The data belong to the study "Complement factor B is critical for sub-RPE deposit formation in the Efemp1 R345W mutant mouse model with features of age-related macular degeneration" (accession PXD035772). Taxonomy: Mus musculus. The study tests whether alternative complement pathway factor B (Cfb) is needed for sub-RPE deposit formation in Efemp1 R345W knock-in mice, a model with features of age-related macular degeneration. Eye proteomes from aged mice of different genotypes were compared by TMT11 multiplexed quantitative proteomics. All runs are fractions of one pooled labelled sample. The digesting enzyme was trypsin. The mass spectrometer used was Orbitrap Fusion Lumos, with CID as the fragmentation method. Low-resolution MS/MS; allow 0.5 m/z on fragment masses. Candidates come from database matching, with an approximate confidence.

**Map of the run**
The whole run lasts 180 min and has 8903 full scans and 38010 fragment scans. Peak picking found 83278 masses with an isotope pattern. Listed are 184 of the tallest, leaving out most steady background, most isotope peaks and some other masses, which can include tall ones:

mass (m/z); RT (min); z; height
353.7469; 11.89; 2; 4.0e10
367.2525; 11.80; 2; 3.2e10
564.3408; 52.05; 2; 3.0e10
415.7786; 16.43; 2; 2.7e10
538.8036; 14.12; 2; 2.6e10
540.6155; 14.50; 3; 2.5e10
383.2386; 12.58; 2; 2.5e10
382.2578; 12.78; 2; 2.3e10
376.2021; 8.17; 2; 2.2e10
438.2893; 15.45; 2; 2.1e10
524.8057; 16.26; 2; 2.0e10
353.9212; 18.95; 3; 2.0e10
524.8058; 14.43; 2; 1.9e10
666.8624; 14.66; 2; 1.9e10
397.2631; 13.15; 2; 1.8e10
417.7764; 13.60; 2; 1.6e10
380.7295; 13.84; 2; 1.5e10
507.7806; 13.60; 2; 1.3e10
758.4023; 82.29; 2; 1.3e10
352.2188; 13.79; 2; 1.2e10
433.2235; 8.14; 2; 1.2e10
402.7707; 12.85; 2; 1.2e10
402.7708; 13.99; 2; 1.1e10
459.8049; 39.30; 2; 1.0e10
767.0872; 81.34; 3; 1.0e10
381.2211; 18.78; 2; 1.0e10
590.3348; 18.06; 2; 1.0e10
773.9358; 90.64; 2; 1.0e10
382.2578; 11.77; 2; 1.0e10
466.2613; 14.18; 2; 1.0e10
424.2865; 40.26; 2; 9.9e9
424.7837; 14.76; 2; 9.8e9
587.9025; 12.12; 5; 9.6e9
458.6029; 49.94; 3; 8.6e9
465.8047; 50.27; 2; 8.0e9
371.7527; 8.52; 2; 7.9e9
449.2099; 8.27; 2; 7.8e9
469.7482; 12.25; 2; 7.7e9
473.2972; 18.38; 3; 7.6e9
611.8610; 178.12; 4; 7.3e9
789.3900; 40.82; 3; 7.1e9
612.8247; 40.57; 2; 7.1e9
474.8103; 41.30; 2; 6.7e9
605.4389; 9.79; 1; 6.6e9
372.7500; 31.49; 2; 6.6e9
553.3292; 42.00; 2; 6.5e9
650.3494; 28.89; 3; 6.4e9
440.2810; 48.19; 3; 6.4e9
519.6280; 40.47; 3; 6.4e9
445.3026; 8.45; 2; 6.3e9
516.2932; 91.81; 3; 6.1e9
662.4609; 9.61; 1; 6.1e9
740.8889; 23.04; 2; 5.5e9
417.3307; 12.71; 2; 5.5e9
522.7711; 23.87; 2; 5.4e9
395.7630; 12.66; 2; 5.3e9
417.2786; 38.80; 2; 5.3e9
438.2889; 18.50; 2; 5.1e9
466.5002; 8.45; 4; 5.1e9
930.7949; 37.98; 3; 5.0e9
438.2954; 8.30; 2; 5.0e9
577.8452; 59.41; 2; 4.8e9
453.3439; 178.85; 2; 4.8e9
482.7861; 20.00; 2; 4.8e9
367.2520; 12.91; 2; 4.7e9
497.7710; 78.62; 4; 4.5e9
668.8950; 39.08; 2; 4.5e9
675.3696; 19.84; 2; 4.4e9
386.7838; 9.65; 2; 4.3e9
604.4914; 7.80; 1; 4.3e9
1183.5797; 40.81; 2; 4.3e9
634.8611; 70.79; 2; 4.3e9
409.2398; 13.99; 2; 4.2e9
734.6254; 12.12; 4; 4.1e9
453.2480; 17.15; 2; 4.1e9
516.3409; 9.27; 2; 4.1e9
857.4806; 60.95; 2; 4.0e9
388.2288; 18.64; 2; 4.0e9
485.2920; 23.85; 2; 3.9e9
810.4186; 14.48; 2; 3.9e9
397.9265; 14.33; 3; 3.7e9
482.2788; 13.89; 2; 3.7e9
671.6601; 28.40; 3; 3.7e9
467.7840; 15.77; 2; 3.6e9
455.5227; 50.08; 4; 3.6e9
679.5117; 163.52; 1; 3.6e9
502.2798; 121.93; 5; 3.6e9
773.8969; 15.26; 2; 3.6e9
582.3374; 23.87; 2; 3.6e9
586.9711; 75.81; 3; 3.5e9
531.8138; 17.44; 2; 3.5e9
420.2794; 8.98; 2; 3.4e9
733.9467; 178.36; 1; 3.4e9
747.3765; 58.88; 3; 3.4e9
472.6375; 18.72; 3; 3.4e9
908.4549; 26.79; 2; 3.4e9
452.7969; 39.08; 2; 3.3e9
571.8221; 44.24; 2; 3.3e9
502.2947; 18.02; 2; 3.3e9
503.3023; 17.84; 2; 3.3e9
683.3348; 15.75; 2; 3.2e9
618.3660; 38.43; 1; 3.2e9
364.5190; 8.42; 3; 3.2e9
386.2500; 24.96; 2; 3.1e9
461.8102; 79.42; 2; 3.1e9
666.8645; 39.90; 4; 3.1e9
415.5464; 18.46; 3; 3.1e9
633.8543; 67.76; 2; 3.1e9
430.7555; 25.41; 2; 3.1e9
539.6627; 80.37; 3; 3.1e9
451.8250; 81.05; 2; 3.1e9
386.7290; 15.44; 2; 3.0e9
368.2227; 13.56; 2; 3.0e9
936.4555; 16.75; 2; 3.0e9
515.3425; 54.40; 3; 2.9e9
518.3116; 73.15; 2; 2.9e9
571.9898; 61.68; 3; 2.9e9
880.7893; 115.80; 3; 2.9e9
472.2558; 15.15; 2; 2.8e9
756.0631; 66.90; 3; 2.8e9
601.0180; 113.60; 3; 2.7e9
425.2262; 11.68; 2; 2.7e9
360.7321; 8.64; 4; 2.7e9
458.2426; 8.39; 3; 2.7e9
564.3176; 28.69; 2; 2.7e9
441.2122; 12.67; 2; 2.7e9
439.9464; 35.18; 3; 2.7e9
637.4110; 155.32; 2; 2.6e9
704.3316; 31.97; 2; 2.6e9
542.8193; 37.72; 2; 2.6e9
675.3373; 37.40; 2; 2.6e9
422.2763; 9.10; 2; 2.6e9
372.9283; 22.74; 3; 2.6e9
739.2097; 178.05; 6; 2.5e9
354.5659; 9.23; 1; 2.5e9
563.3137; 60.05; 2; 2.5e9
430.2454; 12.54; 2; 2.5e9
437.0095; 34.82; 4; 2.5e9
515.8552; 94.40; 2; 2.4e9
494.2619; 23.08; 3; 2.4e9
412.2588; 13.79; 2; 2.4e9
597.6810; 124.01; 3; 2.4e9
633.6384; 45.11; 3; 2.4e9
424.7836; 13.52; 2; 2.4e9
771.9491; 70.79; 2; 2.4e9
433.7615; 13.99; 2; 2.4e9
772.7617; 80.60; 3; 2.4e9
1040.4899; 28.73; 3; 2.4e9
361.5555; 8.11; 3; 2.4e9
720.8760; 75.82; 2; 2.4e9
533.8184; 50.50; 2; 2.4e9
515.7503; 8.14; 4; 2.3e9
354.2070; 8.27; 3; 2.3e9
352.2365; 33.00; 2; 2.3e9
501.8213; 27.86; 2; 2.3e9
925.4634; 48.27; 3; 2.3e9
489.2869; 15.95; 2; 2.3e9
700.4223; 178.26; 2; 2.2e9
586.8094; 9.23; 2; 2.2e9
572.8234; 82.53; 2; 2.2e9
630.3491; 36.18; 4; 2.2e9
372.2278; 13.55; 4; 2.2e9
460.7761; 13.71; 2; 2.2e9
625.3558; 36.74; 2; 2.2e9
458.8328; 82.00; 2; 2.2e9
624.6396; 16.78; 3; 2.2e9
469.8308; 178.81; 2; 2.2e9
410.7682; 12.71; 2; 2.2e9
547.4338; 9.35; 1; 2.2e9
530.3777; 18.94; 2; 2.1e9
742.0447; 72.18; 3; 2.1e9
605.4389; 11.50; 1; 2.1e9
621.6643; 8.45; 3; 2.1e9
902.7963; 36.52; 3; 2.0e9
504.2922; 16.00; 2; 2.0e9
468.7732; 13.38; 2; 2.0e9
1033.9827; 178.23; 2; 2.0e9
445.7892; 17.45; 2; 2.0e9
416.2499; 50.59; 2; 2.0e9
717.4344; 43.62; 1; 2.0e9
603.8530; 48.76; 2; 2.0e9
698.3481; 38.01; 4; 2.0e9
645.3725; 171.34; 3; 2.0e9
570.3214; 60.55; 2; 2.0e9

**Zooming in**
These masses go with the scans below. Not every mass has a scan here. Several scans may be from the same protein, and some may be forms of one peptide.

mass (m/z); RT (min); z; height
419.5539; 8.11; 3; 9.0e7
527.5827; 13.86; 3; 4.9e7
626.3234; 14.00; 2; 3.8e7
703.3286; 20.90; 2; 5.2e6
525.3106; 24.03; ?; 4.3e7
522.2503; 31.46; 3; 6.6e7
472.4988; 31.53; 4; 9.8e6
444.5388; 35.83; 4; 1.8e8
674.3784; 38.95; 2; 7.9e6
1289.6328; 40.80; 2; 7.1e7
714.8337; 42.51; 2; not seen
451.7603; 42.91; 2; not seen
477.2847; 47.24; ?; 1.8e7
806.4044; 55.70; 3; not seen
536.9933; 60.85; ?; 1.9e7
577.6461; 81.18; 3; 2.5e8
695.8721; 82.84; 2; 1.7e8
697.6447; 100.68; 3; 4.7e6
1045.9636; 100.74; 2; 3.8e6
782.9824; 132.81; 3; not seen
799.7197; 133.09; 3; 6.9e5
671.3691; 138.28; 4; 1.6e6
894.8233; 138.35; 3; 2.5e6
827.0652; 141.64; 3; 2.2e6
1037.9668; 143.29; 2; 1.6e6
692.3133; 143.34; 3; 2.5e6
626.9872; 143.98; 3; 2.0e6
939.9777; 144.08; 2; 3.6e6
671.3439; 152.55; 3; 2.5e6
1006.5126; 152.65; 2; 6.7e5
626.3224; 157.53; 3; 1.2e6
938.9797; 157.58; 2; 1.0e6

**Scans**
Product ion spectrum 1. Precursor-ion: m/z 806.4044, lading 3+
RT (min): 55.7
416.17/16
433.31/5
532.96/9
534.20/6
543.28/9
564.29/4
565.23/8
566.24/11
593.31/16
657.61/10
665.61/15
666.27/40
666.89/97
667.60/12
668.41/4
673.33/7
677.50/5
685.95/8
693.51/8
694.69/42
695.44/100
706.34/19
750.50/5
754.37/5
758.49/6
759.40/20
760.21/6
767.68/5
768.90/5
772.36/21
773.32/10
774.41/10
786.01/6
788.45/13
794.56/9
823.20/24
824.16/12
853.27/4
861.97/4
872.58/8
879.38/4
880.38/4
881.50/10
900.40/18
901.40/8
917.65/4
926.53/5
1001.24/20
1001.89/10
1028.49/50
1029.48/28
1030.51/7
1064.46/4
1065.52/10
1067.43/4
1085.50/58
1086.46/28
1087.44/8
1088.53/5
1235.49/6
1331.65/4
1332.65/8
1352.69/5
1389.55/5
Peptide candidates:
1) [TMT6plex]-LTVDDQQAMTGQMAGDHTRL (confidence 0.90)
Source protein: Neurexin-1 (Nrxn1, Q9CS84)
Identified fragments:
543.28 y10++ or b3
666.89 b10++
694.69 y13++
695.44 b11++
823.20 y15++
900.40 y8
1028.49 y9
1065.52 b18++
1067.43 y10-H2O
1085.50 y10
1086.46 y10 isotope
1332.65 b10
1389.55 b11

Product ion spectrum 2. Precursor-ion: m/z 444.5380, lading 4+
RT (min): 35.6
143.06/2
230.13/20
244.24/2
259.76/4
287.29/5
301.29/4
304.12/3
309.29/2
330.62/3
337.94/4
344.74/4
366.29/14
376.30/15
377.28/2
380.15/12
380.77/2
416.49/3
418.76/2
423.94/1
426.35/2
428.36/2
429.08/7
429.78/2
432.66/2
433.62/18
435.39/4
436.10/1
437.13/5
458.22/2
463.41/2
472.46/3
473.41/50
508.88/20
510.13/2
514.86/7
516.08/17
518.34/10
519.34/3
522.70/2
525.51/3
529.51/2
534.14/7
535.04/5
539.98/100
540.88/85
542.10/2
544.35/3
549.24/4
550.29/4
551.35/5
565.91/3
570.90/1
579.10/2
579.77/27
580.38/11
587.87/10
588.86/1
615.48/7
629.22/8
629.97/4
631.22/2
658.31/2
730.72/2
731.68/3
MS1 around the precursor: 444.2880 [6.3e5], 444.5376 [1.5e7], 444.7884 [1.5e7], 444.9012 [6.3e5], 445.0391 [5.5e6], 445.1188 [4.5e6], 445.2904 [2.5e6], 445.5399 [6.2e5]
Peptide candidates:
1) [TMT6plex]-DLSDVALK[TMT6plex]VK[TMT6plex] (confidence 0.60)
2) none of these (confidence 0.40)
Source protein: Kinesin-like protein KIF27 (Kif27, Q7M6Z4), if the peptide is right
Identified fragments:
376.30 y1
377.28 y1 isotope
380.15 b5++
473.41 y4++
508.88 y5++

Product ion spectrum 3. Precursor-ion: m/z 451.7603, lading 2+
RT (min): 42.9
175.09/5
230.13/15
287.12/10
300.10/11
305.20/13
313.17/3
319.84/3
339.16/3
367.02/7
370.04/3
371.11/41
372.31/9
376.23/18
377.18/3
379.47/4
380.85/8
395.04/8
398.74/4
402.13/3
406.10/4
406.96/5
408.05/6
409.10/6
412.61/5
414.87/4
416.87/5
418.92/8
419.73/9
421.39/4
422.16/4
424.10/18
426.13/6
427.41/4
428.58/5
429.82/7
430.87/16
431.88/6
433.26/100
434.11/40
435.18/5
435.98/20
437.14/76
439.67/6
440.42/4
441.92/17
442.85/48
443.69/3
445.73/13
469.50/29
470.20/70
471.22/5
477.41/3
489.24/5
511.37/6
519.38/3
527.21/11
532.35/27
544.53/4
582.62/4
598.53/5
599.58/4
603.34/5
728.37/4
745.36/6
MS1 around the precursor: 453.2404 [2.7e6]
Peptide candidates:
1) [Acetyl]-ADAAVGK[TMT6plex] (confidence 0.95)
Source protein: Chromatin accessibility complex protein 1 (Chrac1, Q9JKP8)
Identified fragments:
300.10 b3
371.11 b4
372.31 b4 isotope
376.23 y1
377.18 y1 isotope
433.26 y2
434.11 y2 isotope
442.85 prec-H2O++
470.20 b5
471.22 b5 isotope
527.21 b6
532.35 y3
603.34 y4

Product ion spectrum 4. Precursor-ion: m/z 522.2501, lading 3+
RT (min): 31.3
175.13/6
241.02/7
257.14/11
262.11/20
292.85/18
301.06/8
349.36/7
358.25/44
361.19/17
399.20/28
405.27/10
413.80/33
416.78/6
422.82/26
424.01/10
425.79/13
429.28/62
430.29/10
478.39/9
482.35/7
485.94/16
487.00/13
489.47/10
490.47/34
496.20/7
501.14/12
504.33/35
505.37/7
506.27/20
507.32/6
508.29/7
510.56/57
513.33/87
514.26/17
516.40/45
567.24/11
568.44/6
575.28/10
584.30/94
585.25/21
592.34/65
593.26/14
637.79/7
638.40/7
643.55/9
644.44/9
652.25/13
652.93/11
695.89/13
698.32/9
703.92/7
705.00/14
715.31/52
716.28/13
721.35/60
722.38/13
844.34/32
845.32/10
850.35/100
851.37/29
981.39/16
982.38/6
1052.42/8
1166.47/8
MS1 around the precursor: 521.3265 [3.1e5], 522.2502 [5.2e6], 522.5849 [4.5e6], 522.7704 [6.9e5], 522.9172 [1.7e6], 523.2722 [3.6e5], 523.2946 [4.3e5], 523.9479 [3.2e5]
Peptide candidates:
1) [TMT6plex]-AQYEEMANHSR (confidence 0.99)
Source protein: Keratin, type II cytoskeletal 7 (Krt7, Q9DCV7) (or a close relative)
Identified fragments:
175.13 y1
257.14 y4++
262.11 y2
292.85 y5++
301.06 b1
349.36 y6-H2O++
358.25 y6++
361.19 b4++
399.20 y3
413.80 y7-H2O++
422.82 y7++
425.79 b5++
429.28 b2
430.29 b2 isotope
478.39 y8-H2O++
482.35 b6-H2O++
496.20 y4-NH3
513.33 y4
514.26 y4 isotope
516.40 prec-H2O+++
567.24 y5-NH3
584.30 y5
585.25 y5 isotope
592.34 b3
593.26 b3 isotope
652.25 b9++
695.89 b10++
698.32 y6-NH3
715.31 y6
716.28 y6 isotope
721.35 b4
722.38 b4 isotope
844.34 y7
845.32 y7 isotope
850.35 b5
851.37 b5 isotope
981.39 b6
982.38 b6 isotope
1052.42 b7
1166.47 b8

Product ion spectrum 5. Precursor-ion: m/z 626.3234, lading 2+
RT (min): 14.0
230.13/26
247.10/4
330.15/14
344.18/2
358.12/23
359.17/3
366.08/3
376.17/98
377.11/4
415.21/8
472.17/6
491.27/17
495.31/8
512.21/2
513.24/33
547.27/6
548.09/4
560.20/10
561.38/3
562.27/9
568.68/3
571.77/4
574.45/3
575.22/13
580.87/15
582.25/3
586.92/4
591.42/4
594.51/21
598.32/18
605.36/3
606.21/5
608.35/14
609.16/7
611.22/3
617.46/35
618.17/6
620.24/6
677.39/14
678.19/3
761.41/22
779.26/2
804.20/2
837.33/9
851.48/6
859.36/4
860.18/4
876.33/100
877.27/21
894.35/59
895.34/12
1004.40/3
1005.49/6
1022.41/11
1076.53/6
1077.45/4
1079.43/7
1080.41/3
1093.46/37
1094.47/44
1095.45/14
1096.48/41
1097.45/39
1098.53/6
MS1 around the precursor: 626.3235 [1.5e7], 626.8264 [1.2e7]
Peptide candidates:
1) [TMT6plex]-QGC[Carbamidomethyl]GEDK[TMT6plex] (confidence 0.99)
Source protein: Integrin alpha-7 (Itga7, A0A8V5L190)
Identified fragments:
330.15 a1
358.12 b1
376.17 y1
377.11 y1 isotope
415.21 b2
491.27 y2
547.27 a3
575.22 b3
617.46 prec-H2O++
620.24 y3
677.39 y4
678.19 y4 isotope
761.41 b5
837.33 y5
859.36 b6-NH3
876.33 b6
877.27 b6 isotope
894.35 y6
895.34 y6 isotope

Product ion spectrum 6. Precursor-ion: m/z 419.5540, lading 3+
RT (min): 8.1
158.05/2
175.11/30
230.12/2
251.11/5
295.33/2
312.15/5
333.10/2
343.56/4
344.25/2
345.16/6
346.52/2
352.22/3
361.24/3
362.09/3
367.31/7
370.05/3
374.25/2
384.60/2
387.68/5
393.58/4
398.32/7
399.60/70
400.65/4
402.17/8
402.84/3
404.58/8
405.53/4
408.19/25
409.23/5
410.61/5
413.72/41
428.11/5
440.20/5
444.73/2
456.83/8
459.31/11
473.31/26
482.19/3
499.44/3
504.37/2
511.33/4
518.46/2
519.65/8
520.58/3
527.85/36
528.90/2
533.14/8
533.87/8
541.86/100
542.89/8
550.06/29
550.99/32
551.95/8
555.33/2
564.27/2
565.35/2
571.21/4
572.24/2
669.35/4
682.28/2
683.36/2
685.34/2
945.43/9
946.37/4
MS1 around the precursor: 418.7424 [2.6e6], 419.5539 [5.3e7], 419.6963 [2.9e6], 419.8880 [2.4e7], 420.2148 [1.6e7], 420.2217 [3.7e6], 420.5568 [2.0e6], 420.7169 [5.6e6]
Peptide candidates:
1) [TMT6plex]-DRANMQHR (confidence 0.99)
Source protein: Heterogeneous nuclear ribonucleoprotein F (Hnrnpf, Q9Z2X1)
Identified fragments:
158.05 y1-NH3
175.11 y1
312.15 y2
345.16 b1
413.72 prec-H2O+++
440.20 y3
456.83 y7++
473.31 b6++ or a2
533.14 b7-H2O++ or b7-NH3++
541.86 b7++
555.33 b3-NH3
571.21 y4
685.34 y5
945.43 b6
946.37 b6 isotope

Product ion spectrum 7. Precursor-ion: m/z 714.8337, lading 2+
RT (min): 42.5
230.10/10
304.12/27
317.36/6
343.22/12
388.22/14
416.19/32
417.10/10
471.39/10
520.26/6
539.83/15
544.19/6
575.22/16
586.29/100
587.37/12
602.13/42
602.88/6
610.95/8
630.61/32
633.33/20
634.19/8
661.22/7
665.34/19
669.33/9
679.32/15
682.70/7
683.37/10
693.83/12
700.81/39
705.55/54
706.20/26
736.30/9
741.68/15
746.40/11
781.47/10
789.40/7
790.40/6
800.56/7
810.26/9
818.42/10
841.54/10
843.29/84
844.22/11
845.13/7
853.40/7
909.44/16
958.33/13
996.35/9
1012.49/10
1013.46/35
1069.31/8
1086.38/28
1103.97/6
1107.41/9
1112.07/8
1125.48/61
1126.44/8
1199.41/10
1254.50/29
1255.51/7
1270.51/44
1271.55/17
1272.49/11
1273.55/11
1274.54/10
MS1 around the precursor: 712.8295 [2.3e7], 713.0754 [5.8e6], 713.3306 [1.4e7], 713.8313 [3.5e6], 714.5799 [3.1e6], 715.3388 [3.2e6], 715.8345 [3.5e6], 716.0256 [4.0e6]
Peptide candidates:
1) [TMT6plex]-IQDC[Carbamidomethyl]YSEER (confidence 0.99)
Source protein: ABPBG20 (Scgb2b20, J3QK77)
Identified fragments:
304.12 y2
343.22 b1
416.19 y3-NH3
417.10 y3-NH3 isotope
471.39 b2
520.26 y4
544.19 y8++
586.29 b3
587.37 b3 isotope
683.37 y5
705.55 prec-H2O++
746.40 b4
843.29 y6
844.22 y6 isotope
909.44 b5
958.33 y7
996.35 b6
1086.38 y8
1107.41 b7-H2O
1125.48 b7
1126.44 b7 isotope
1254.50 b8
1255.51 b8 isotope

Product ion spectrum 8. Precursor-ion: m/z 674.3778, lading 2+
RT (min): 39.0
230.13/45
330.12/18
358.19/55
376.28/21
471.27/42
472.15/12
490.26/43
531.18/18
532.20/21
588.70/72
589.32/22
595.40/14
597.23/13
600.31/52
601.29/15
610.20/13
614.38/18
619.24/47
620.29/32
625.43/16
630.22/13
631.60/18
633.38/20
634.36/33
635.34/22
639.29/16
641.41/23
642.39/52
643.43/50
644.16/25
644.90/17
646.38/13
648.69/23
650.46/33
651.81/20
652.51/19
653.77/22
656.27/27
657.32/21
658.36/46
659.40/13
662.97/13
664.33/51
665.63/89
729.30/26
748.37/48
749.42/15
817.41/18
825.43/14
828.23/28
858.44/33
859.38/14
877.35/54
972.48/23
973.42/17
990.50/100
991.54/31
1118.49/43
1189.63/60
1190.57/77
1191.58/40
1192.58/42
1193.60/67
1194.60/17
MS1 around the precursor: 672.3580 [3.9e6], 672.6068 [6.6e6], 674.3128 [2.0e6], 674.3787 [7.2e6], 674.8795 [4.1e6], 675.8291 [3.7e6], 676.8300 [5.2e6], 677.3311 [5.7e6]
Peptide candidates:
1) [TMT6plex]-QLEEENK[TMT6plex] (confidence 0.99)
Source protein: Myosin-3 (Myh3, P13541)
Identified fragments:
330.12 a1
358.19 b1
376.28 y1
471.27 b2
472.15 b2 isotope
490.26 y2
600.31 b3
619.24 y3
665.63 prec-H2O++
729.30 b4
748.37 y4
749.42 y4 isotope
858.44 b5
877.35 y5
972.48 b6
990.50 y6
991.54 y6 isotope

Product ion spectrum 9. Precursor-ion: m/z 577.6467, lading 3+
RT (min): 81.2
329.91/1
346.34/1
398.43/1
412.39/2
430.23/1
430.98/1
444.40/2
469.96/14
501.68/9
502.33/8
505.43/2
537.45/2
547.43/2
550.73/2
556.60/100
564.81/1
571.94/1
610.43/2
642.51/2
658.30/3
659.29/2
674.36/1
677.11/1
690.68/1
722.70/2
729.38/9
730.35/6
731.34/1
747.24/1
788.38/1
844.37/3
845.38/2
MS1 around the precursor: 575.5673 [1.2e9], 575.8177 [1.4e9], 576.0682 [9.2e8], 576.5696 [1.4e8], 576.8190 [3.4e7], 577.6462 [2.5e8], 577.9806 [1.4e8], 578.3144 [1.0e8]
Peptide candidates:
1) [TMT6plex]-RSAM[Oxidation]PVDAPLC[Carbamidomethyl]LR (confidence 0.99)
Source protein: Fibromodulin (Fmod, P50608)
Identified fragments:
444.40 b6++
501.68 b7++
537.45 b8++
658.30 y5
722.70 b11++
729.38 y6
844.37 y7

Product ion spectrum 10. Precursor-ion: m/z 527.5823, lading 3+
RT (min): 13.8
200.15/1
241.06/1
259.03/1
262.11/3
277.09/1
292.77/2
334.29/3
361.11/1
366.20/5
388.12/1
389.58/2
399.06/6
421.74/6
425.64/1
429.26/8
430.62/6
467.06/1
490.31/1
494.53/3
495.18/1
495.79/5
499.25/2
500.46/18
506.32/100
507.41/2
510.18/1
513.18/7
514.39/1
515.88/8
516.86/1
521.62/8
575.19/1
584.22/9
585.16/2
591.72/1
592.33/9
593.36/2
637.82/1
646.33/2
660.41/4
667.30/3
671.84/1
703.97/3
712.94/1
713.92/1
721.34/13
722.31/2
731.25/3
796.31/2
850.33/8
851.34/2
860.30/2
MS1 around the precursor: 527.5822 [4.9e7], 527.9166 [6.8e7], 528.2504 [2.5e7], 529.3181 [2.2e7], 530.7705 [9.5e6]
Relative to scan 4, this peptide measures about 16.00 Da heavier. The peaks in common include scan 4's b3, b4, b5, y2, y3, y4, y5 and y5++. Shifted by that mass, divided by the ion's charge: that scan's b9++ to 660.41, b10++ to 703.97, y6 to 731.25, y6++ to 366.20, y7 to 860.30.
Peptide candidates:
1) [TMT6plex]-AQYEEM[Oxidation]ANHSR (confidence 0.99)
Source protein: Keratin, type II cytoskeletal 7 (Krt7, Q9DCV7) (or a close relative)
Identified fragments:
262.11 y2
292.77 y5++
366.20 y6++
399.06 y3
429.26 b2
430.62 y7++
513.18 y4
584.22 y5
585.16 y5 isotope
592.33 b3
593.36 b3 isotope
660.41 b9++
703.97 b10++
721.34 b4
722.31 b4 isotope
731.25 y6
850.33 b5
851.34 b5 isotope
860.30 y7

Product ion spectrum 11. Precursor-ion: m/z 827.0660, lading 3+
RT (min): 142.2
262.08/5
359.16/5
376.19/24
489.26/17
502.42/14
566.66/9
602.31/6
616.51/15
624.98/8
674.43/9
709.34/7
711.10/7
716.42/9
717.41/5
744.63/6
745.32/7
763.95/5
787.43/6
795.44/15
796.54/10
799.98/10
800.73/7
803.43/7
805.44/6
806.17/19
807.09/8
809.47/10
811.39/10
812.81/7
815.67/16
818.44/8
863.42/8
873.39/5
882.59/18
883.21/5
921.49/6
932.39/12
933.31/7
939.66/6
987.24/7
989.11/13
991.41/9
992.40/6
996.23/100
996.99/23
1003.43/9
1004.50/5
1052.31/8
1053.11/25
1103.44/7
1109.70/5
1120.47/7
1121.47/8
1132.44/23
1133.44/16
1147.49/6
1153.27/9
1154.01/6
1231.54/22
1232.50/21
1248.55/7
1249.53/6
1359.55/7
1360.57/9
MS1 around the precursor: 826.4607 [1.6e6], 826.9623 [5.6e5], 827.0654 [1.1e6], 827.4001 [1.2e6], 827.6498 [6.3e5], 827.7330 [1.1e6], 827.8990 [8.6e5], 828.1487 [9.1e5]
Peptide candidates:
1) [TMT6plex]-LSEDEEAEVQEQM[Oxidation]NLLNSR (confidence 0.99)
Source protein: Dystrophin (Dmd, P11531)
Identified fragments:
262.08 y2
376.19 y3
489.26 y4
502.42 b7++
602.31 y5
616.51 b9++
624.98 y10++
674.43 y11++ or b4
716.42 y6
799.98 b12-H2O++
803.43 b5
863.42 y7
873.39 b13-H2O++
882.59 b13++
932.39 b6
933.31 b6 isotope
991.41 y8
992.40 y8 isotope
996.23 b15++
1003.43 b7
1004.50 b7 isotope
1103.44 y9-NH3
1109.70 b17++
1120.47 y9
1132.44 b8
1133.44 b8 isotope
1153.27 b18++
1231.54 b9
1232.50 b9 isotope
1248.55 y10
1249.53 y10 isotope
1359.55 b10

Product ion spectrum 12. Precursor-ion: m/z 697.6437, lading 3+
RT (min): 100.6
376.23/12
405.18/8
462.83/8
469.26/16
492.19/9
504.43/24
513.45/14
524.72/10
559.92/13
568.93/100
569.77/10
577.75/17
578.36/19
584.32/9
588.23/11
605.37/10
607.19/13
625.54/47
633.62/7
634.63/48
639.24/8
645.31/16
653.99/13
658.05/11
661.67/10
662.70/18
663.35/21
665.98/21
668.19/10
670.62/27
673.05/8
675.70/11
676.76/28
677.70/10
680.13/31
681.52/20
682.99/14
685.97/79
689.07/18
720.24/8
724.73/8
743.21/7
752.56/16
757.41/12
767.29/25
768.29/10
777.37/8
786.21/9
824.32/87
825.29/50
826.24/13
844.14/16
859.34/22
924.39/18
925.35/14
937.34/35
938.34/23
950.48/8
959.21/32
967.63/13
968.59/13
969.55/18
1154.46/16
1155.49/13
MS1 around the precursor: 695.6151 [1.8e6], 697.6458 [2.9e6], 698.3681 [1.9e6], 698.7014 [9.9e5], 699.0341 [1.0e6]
Peptide candidates:
1) [TMT6plex]-EFVDGM[Oxidation]TELGC[Carbamidomethyl]DSTER (confidence 0.99)
Source protein: DCN1-like protein 2 (Dcun1d2, Q8BZJ7)
Identified fragments:
405.18 y3
462.83 b6++
469.26 y8++
492.19 y4
568.93 b8-H2O++
577.75 b8++
584.32 y10++
605.37 b3
607.19 y5
625.54 b9-H2O++
634.63 b9++
658.05 y11++
662.70 b10++
685.97 y12++
720.24 b4
767.29 y6
768.29 y6 isotope
777.37 b5
824.32 y7
825.29 y7 isotope
924.39 b6
925.35 b6 isotope
937.34 y8
938.34 y8 isotope
959.21 b15++
1154.46 b8
1155.49 b8 isotope

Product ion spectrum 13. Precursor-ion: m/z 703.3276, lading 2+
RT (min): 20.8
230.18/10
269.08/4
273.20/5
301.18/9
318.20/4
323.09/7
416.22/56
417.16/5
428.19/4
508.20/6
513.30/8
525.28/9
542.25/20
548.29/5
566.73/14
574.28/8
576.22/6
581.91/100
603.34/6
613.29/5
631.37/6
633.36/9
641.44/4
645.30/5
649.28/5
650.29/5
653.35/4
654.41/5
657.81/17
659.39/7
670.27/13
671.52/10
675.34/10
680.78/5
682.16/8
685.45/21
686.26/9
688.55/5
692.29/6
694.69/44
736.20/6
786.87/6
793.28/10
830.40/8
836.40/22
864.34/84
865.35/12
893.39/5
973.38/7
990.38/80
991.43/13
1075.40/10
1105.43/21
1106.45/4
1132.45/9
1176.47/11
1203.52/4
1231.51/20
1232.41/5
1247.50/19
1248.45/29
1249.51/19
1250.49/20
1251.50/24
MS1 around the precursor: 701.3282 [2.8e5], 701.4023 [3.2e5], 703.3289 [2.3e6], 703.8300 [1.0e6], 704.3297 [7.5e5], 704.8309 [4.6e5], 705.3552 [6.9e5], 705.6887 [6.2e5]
Peptide candidates:
1) [TMT6plex]-ADC[Carbamidomethyl]C[Carbamidomethyl]GAPNGVR (confidence 0.99)
Source protein: Sphingosine-1-phosphate phosphatase 1 (Sgpp1, Q9JI99)
Identified fragments:
273.20 a1
301.18 b1
416.22 b2
417.16 b2 isotope
428.19 y4-NH3
525.28 y5-NH3
542.25 y5
548.29 a3
576.22 b3
613.29 y6
653.35 y7-NH3
670.27 y7
694.69 prec-H2O++
736.20 b4
793.28 b5
830.40 y8
864.34 b6
865.35 b6 isotope
973.38 y9-NH3
990.38 y9
991.43 y9 isotope
1075.40 b8
1105.43 y10
1106.45 y10 isotope
1132.45 b9
1203.52 a10
1231.51 b10
1232.41 b10 isotope

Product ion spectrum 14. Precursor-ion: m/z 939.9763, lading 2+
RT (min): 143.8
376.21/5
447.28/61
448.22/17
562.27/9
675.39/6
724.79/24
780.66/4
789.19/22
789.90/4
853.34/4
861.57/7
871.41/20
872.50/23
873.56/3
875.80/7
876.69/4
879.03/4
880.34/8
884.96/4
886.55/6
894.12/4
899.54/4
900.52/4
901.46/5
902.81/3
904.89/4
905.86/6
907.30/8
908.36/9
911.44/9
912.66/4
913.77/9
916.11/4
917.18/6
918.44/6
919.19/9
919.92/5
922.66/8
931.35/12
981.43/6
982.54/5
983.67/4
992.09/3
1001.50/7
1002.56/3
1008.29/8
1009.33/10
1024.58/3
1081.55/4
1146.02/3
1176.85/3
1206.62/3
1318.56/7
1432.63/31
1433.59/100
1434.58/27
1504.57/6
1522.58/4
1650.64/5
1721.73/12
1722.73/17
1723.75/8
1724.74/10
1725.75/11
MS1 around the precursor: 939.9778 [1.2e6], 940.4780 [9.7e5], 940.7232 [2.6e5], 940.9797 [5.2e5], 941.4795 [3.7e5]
Peptide candidates:
1) [Acetyl]-MEESGFREPVLDAK[TMT6plex] (confidence 0.99)
Source protein: COMM domain-containing protein 6 (Commd6, Q3V4B5)
Identified fragments:
376.21 y1
447.28 y2
448.22 y2 isotope
562.27 y3
675.39 y4
724.79 y11++
789.19 y12++
871.41 y6
1008.29 b8
1432.63 b12

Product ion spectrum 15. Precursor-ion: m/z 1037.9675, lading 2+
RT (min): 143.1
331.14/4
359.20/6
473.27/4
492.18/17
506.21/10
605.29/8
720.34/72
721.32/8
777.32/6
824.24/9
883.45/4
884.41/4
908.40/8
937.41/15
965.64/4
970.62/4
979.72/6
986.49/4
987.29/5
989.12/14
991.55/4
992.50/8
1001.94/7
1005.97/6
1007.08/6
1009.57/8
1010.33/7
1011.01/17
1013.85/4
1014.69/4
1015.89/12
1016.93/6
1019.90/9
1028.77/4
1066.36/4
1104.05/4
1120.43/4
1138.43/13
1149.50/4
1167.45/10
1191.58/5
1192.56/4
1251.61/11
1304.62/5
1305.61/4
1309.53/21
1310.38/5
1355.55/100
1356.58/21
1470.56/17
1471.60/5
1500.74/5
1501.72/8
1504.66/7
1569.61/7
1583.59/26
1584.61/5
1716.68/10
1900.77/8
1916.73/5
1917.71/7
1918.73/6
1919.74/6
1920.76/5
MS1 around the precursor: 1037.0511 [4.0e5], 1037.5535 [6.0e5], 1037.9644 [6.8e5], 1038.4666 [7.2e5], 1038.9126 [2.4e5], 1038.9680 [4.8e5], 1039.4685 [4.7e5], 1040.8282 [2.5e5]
Against scan 12, this peptide measures about 15.99 Da lighter. Recurring here: scan 12's b3, b4, b5, y4, y7 and y8. Moved by the same mass: scan 12's b6 to 908.40, b8 to 1138.43.
Peptide candidates:
1) [TMT6plex]-EFVDGMTELGC[Carbamidomethyl]DSTER (confidence 0.99)
Source protein: DCN1-like protein 2 (Dcun1d2, Q8BZJ7)
Identified fragments:
331.14 a1
359.20 b1
492.18 y4
506.21 b2
605.29 b3
720.34 b4
721.32 b4 isotope
777.32 b5
824.24 y7
908.40 b6
937.41 y8
991.55 b7-H2O
1009.57 b7
1066.36 y9
1120.43 b8-H2O
1138.43 b8
1149.50 y10-H2O
1167.45 y10
1251.61 b9
1355.55 y12
1356.58 y12 isotope
1470.56 y13
1471.60 y13 isotope
1569.61 y14
1583.59 b12
1584.61 b12 isotope
1716.68 y15
1900.77 b15

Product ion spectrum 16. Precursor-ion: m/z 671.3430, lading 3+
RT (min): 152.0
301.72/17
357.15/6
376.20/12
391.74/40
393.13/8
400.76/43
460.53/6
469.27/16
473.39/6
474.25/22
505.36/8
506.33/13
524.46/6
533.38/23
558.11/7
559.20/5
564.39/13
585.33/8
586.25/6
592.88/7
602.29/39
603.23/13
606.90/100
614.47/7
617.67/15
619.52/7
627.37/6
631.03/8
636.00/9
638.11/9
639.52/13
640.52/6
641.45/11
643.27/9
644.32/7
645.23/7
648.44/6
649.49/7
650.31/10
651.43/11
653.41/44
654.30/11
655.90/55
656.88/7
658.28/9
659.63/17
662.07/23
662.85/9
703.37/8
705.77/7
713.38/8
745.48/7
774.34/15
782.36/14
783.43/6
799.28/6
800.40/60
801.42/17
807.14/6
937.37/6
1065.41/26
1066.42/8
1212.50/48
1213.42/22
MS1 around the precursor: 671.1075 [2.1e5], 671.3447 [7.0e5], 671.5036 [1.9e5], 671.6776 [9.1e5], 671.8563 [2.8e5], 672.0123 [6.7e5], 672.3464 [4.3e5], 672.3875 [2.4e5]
Peptide candidates:
1) [TMT6plex]-GDGPW[Dioxidation]YQFPTPEK[TMT6plex] (confidence 0.85)
2) none of these (confidence 0.15)
Source protein: NADH dehydrogenase [ubiquinone] 1 beta subcomplex subunit 5, mitochondrial (Ndufb5, Q9CQH3)
Identified fragments:
301.72 y3++
376.20 y1
400.76 y5++
469.27 b6++
474.25 y6++
505.36 y2
533.38 b7++
585.33 y3-NH3
602.29 y3
603.23 y3 isotope
606.90 b8++
703.37 y4
705.77 b10++
745.48 b11-H2O++
774.34 b5
782.36 y5-H2O
800.40 y5
801.42 y5 isotope
937.37 b6
1065.41 b7
1066.42 b7 isotope
1212.50 b8
1213.42 b8 isotope

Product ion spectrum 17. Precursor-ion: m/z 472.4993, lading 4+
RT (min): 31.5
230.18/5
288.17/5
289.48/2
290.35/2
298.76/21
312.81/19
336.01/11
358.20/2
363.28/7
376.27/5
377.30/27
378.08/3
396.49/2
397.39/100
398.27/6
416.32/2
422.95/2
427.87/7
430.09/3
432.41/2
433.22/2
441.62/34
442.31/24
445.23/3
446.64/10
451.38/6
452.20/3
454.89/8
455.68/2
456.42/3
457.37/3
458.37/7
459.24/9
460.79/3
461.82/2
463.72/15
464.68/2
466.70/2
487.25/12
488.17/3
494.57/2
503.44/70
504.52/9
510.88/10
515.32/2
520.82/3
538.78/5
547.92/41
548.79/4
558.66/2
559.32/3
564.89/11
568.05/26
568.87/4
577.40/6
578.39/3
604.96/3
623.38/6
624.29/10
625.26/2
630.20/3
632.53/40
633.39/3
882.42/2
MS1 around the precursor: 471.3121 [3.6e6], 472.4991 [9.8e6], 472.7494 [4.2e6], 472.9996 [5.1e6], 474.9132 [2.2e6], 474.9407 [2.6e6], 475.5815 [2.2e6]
Peptide candidates:
1) [TMT6plex]-QEHEEPDGGFRK[TMT6plex] (confidence 0.99)
Source protein: Protein phosphatase 1 regulatory subunit 12C (Ppp1r12c, Q3UMT1)
Identified fragments:
312.81 b3++
336.01 y7+++
358.20 b1
376.27 y1
377.30 b4++
397.39 y5++
441.62 b5++
454.89 y6++
459.24 a2
487.25 b2
488.17 b2 isotope
503.44 y7++
510.88 y11+++
547.92 b7++
568.05 y8++
604.96 b9++
624.29 b3
625.26 b3 isotope
632.53 y9++
882.42 b5

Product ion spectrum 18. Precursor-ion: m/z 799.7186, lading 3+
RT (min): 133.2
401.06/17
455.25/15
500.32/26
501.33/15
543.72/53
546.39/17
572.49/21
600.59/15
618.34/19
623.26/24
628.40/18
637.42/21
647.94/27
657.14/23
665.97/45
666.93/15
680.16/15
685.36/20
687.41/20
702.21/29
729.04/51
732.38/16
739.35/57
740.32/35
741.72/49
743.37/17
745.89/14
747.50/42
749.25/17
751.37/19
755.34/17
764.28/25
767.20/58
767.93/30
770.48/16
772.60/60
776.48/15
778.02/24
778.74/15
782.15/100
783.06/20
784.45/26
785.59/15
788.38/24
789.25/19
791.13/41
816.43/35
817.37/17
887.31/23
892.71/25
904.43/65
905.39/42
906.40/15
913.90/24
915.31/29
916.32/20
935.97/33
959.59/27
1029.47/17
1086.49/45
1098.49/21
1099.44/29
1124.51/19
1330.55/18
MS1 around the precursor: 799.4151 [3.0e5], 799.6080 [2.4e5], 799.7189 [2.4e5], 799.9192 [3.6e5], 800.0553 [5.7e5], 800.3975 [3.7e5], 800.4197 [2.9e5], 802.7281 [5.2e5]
Peptide candidates:
1) [TMT6plex]-GASLEEVNDEGYTPLM[Oxidation]EAAR (confidence 0.90)
Source protein: Ankyrin repeat domain-containing protein 17 (Ankrd17, Q99NH0)
Identified fragments:
628.40 b10-H2O++
637.42 b10++
665.97 b11++
687.41 b5
741.72 y13++
747.50 b12++
791.13 y14++
816.43 b6
817.37 b6 isotope
904.43 y8
905.39 y8 isotope
915.31 b7
916.32 b7 isotope
1029.47 b8
1124.51 y10
1330.55 b11

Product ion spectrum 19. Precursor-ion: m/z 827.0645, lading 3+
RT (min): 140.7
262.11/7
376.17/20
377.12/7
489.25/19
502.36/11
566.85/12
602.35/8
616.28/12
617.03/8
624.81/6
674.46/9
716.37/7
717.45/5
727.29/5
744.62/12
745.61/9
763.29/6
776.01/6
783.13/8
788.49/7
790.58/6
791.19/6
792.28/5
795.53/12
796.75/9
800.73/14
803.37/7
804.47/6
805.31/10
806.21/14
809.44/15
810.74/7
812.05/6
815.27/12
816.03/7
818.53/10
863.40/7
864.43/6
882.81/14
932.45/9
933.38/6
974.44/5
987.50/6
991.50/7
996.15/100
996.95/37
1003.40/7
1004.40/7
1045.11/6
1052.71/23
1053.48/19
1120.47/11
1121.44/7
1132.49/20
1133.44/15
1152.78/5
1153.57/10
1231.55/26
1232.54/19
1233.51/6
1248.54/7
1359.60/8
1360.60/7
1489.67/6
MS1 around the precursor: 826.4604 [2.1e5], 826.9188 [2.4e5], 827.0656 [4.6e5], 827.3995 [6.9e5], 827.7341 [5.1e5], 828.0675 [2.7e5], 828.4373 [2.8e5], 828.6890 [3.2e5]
Same precursor as scan 11. Shared peaks include that scan's y4, y5, y6, y7, y8, y9, y10 and y10++.
Peptide candidates:
1) [TMT6plex]-LSEDEEAEVQEQM[Oxidation]NLLNSR (confidence 0.99)
Source protein: Dystrophin (Dmd, P11531)
Identified fragments:
262.11 y2
376.17 y3
377.12 y3 isotope
489.25 y4
502.36 b7++
566.85 b8++
602.35 y5
624.81 y10++
674.46 y11++ or b4
716.37 y6
744.62 b11++
803.37 b5
863.40 y7
882.81 b13++
932.45 b6
933.38 b6 isotope
974.44 y8-NH3
991.50 y8
996.15 b15++
1003.40 b7
1052.71 b16++
1120.47 y9
1121.44 y9 isotope
1132.49 b8
1133.44 b8 isotope
1231.55 b9
1232.54 b9 isotope
1248.54 y10
1359.60 b10
1360.60 b10 isotope

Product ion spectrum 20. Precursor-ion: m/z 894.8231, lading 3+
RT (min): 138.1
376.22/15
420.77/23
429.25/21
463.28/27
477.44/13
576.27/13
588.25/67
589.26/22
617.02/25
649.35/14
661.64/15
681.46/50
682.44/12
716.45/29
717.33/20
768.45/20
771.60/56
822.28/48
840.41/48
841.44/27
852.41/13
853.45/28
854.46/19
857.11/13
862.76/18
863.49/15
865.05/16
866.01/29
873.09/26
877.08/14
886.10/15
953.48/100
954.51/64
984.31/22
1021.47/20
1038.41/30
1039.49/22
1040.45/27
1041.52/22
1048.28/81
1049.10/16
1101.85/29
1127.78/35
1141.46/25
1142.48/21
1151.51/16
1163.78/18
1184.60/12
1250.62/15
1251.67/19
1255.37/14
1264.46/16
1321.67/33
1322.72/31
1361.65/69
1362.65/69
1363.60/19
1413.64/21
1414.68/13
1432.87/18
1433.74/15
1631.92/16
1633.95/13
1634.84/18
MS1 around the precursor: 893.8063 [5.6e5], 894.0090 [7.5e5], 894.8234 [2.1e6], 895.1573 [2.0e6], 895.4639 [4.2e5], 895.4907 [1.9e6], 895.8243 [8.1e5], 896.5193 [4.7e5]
Peptide candidates:
1) [TMT6plex]-QAPGQELPTVAPILNAHQPSTQR (confidence 0.99)
Source protein: Integrin alpha-7 (Itga7, A0A8V5L190)
Identified fragments:
429.25 b2
576.27 y10++ or b9++
588.25 y5
589.26 y5 isotope
661.64 b11++
681.46 y12++
716.45 y6
840.41 b6
841.44 b6 isotope
853.45 y7
854.46 y7 isotope
953.48 b7
954.51 b7 isotope
984.31 b17++
1021.47 y9-NH3
1038.41 y9
1039.49 y9 isotope
1048.28 b18++
1127.78 y21++
1151.51 y10
1250.62 b10
1321.67 b11
1322.72 b11 isotope
1361.65 y12
1362.65 y12 isotope

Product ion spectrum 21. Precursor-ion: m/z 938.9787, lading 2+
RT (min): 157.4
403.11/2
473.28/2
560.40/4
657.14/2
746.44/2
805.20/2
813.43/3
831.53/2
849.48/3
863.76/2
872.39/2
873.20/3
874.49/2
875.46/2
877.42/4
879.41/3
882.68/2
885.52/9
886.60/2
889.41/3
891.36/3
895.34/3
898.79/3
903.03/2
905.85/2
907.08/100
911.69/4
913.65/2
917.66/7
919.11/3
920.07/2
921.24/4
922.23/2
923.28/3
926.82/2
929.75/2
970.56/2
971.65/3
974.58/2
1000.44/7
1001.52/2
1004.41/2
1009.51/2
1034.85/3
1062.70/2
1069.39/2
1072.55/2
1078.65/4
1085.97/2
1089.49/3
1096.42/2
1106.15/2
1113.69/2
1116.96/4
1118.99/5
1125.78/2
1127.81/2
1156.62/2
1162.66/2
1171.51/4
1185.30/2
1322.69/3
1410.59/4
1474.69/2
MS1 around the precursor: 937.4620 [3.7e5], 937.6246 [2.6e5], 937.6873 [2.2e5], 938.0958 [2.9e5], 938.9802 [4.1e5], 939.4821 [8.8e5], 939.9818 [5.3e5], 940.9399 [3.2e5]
Peptide candidates:
1) [TMT6plex]-LQGEVEDLM[Oxidation]VDVER (confidence 0.90)
Source protein: Myosin-3 (Myh3, P13541)
Identified fragments:
877.42 y7
885.52 b6
886.60 b6 isotope
1000.44 b7
1001.52 b7 isotope
1096.42 b8-NH3

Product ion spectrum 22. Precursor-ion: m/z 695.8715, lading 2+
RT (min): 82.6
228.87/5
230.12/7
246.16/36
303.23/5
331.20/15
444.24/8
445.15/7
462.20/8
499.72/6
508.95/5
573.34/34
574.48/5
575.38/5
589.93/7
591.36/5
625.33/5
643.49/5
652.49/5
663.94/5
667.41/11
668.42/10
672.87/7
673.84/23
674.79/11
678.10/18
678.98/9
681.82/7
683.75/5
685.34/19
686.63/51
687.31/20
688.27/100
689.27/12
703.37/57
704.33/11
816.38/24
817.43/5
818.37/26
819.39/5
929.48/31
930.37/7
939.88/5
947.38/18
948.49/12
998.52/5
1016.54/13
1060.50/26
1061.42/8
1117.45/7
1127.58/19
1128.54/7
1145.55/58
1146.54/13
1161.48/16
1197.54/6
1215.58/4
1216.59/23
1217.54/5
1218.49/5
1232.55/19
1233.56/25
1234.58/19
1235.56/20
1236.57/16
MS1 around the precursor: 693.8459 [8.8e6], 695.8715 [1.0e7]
Peptide candidates:
1) [TMT6plex]-TLEDQLSEAR (confidence 0.99)
Source protein: Myosin-3 (Myh3, P13541)
Identified fragments:
246.16 y2
303.23 a1
331.20 b1
462.20 y4
573.34 b3
574.48 b3 isotope
575.38 y5
685.34 y6-H2O
686.63 prec-H2O++
688.27 b4
689.27 b4 isotope
703.37 y6
704.33 y6 isotope
816.38 b5
817.43 b5 isotope
818.37 y7
819.39 y7 isotope
929.48 b6
947.38 y8
948.49 y8 isotope
998.52 b7-H2O
1016.54 b7
1060.50 y9
1061.42 y9 isotope
1127.58 b8-H2O
1145.55 b8
1146.54 b8 isotope
1216.59 b9
1217.54 b9 isotope

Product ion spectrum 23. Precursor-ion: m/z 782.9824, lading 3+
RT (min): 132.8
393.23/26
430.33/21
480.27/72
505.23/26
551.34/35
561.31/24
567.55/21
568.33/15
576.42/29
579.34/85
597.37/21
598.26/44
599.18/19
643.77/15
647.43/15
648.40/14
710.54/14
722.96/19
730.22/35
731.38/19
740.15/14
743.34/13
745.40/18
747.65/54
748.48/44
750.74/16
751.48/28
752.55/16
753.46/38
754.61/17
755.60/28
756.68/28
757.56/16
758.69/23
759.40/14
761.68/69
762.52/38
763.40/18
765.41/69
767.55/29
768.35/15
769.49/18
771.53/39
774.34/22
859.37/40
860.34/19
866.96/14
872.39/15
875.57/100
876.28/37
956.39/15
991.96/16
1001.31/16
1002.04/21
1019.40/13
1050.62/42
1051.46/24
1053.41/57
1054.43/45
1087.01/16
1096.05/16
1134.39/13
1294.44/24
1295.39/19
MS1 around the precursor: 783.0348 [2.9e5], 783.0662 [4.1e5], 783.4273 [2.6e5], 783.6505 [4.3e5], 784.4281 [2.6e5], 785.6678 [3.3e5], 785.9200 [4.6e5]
Peptide candidates:
1) [TMT6plex]-DC[Carbamidomethyl]PQEC[Carbamidomethyl]DC[Carbamidomethyl]PPNFPTAM[Oxidation]Y (confidence 0.60)
2) [TMT6plex]-DC[Carbamidomethyl]PQEC[Carbamidomethyl]DC[Carbamidomethyl]PPNFP[Oxidation]TAMY (confidence 0.30)
3) none of these (confidence 0.10)
The doubt is over which residue is modified.
Source protein: Fibromodulin (Fmod, P50608)
Identified fragments for the leading candidate:
505.23 b2
598.26 y5
599.18 y5 isotope
730.22 b4
731.38 b4 isotope
745.40 y6
859.37 y7 or b5
875.57 b12++
956.39 y8
1019.40 b6
1053.41 y9
1054.43 y9 isotope
1134.39 b7
1294.44 b8
1295.39 b8 isotope

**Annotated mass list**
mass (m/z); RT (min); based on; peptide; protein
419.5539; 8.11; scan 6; [TMT6plex]-DRANMQHR; Hnrnpf
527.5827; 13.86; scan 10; [TMT6plex]-AQYEEM[Oxidation]ANHSR; Krt7 (or a close relative)
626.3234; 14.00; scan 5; [TMT6plex]-QGC[Carbamidomethyl]GEDK[TMT6plex]; Itga7
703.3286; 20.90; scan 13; [TMT6plex]-ADC[Carbamidomethyl]C[Carbamidomethyl]GAPNGVR; Sgpp1
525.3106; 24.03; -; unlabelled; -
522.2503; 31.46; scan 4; [TMT6plex]-AQYEEMANHSR; Krt7 (or a close relative)
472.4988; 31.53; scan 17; [TMT6plex]-QEHEEPDGGFRK[TMT6plex]; Ppp1r12c
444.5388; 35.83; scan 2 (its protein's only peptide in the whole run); [TMT6plex]-DLSDVALK[TMT6plex]VK[TMT6plex] (uncertain); Kif27, if the peptide is right (rests on one peptide)
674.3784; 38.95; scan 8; [TMT6plex]-QLEEENK[TMT6plex]; Myh3
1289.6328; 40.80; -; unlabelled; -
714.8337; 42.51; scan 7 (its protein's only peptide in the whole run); [TMT6plex]-IQDC[Carbamidomethyl]YSEER; Scgb2b20 (rests on one peptide)
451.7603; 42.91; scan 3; [Acetyl]-ADAAVGK[TMT6plex]; Chrac1
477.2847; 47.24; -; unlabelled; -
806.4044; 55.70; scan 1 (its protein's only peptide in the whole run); [TMT6plex]-LTVDDQQAMTGQMAGDHTRL; Nrxn1 (rests on one peptide)
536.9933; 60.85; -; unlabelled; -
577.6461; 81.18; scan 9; [TMT6plex]-RSAM[Oxidation]PVDAPLC[Carbamidomethyl]LR; Fmod
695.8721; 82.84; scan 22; [TMT6plex]-TLEDQLSEAR; Myh3
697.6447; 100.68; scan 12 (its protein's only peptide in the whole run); [TMT6plex]-EFVDGM[Oxidation]TELGC[Carbamidomethyl]DSTER; Dcun1d2 (rests on one peptide)
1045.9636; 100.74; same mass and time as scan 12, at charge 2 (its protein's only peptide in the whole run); [TMT6plex]-EFVDGM[Oxidation]TELGC[Carbamidomethyl]DSTER; Dcun1d2 (rests on one peptide)
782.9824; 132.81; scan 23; [TMT6plex]-DC[Carbamidomethyl]PQEC[Carbamidomethyl]DC[Carbamidomethyl]PPNFPTAM[Oxidation]Y (site uncertain); Fmod
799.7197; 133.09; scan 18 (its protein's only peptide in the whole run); [TMT6plex]-GASLEEVNDEGYTPLM[Oxidation]EAAR; Ankrd17 (rests on one peptide)
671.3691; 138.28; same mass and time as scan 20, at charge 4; [TMT6plex]-QAPGQELPTVAPILNAHQPSTQR; Itga7
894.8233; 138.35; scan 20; [TMT6plex]-QAPGQELPTVAPILNAHQPSTQR; Itga7
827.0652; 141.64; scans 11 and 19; [TMT6plex]-LSEDEEAEVQEQM[Oxidation]NLLNSR; Dmd
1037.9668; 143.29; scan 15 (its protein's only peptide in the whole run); [TMT6plex]-EFVDGMTELGC[Carbamidomethyl]DSTER; Dcun1d2 (rests on one peptide)
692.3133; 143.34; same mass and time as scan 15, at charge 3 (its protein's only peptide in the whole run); [TMT6plex]-EFVDGMTELGC[Carbamidomethyl]DSTER; Dcun1d2 (rests on one peptide)
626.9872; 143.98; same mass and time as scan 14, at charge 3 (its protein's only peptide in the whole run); [Acetyl]-MEESGFREPVLDAK[TMT6plex]; Commd6 (rests on one peptide)
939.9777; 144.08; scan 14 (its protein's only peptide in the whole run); [Acetyl]-MEESGFREPVLDAK[TMT6plex]; Commd6 (rests on one peptide)
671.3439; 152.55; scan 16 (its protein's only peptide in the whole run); [TMT6plex]-GDGPW[Dioxidation]YQFPTPEK[TMT6plex]; Ndufb5 (rests on one peptide)
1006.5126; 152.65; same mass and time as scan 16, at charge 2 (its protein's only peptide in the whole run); [TMT6plex]-GDGPW[Dioxidation]YQFPTPEK[TMT6plex]; Ndufb5 (rests on one peptide)
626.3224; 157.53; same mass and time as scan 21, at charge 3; [TMT6plex]-LQGEVEDLM[Oxidation]VDVER; Myh3
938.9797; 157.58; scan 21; [TMT6plex]-LQGEVEDLM[Oxidation]VDVER; Myh3

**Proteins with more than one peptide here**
- Scans 5 and 20: 2 peptides of Integrin alpha-7 (Itga7, A0A8V5L190). These scans cover residues 649-671 and 679-685 of its 1180 residues.
- Scans 8, 21 and 22: 3 peptides of Myosin-3 (Myh3, P13541). These scans cover residues 1252-1261, 1319-1325 and 1422-1435 of its 1940 residues.
- Scans 9 and 23: 2 peptides of Fibromodulin (Fmod, P50608). These scans cover residues 75-91 and 357-369 of its 376 residues.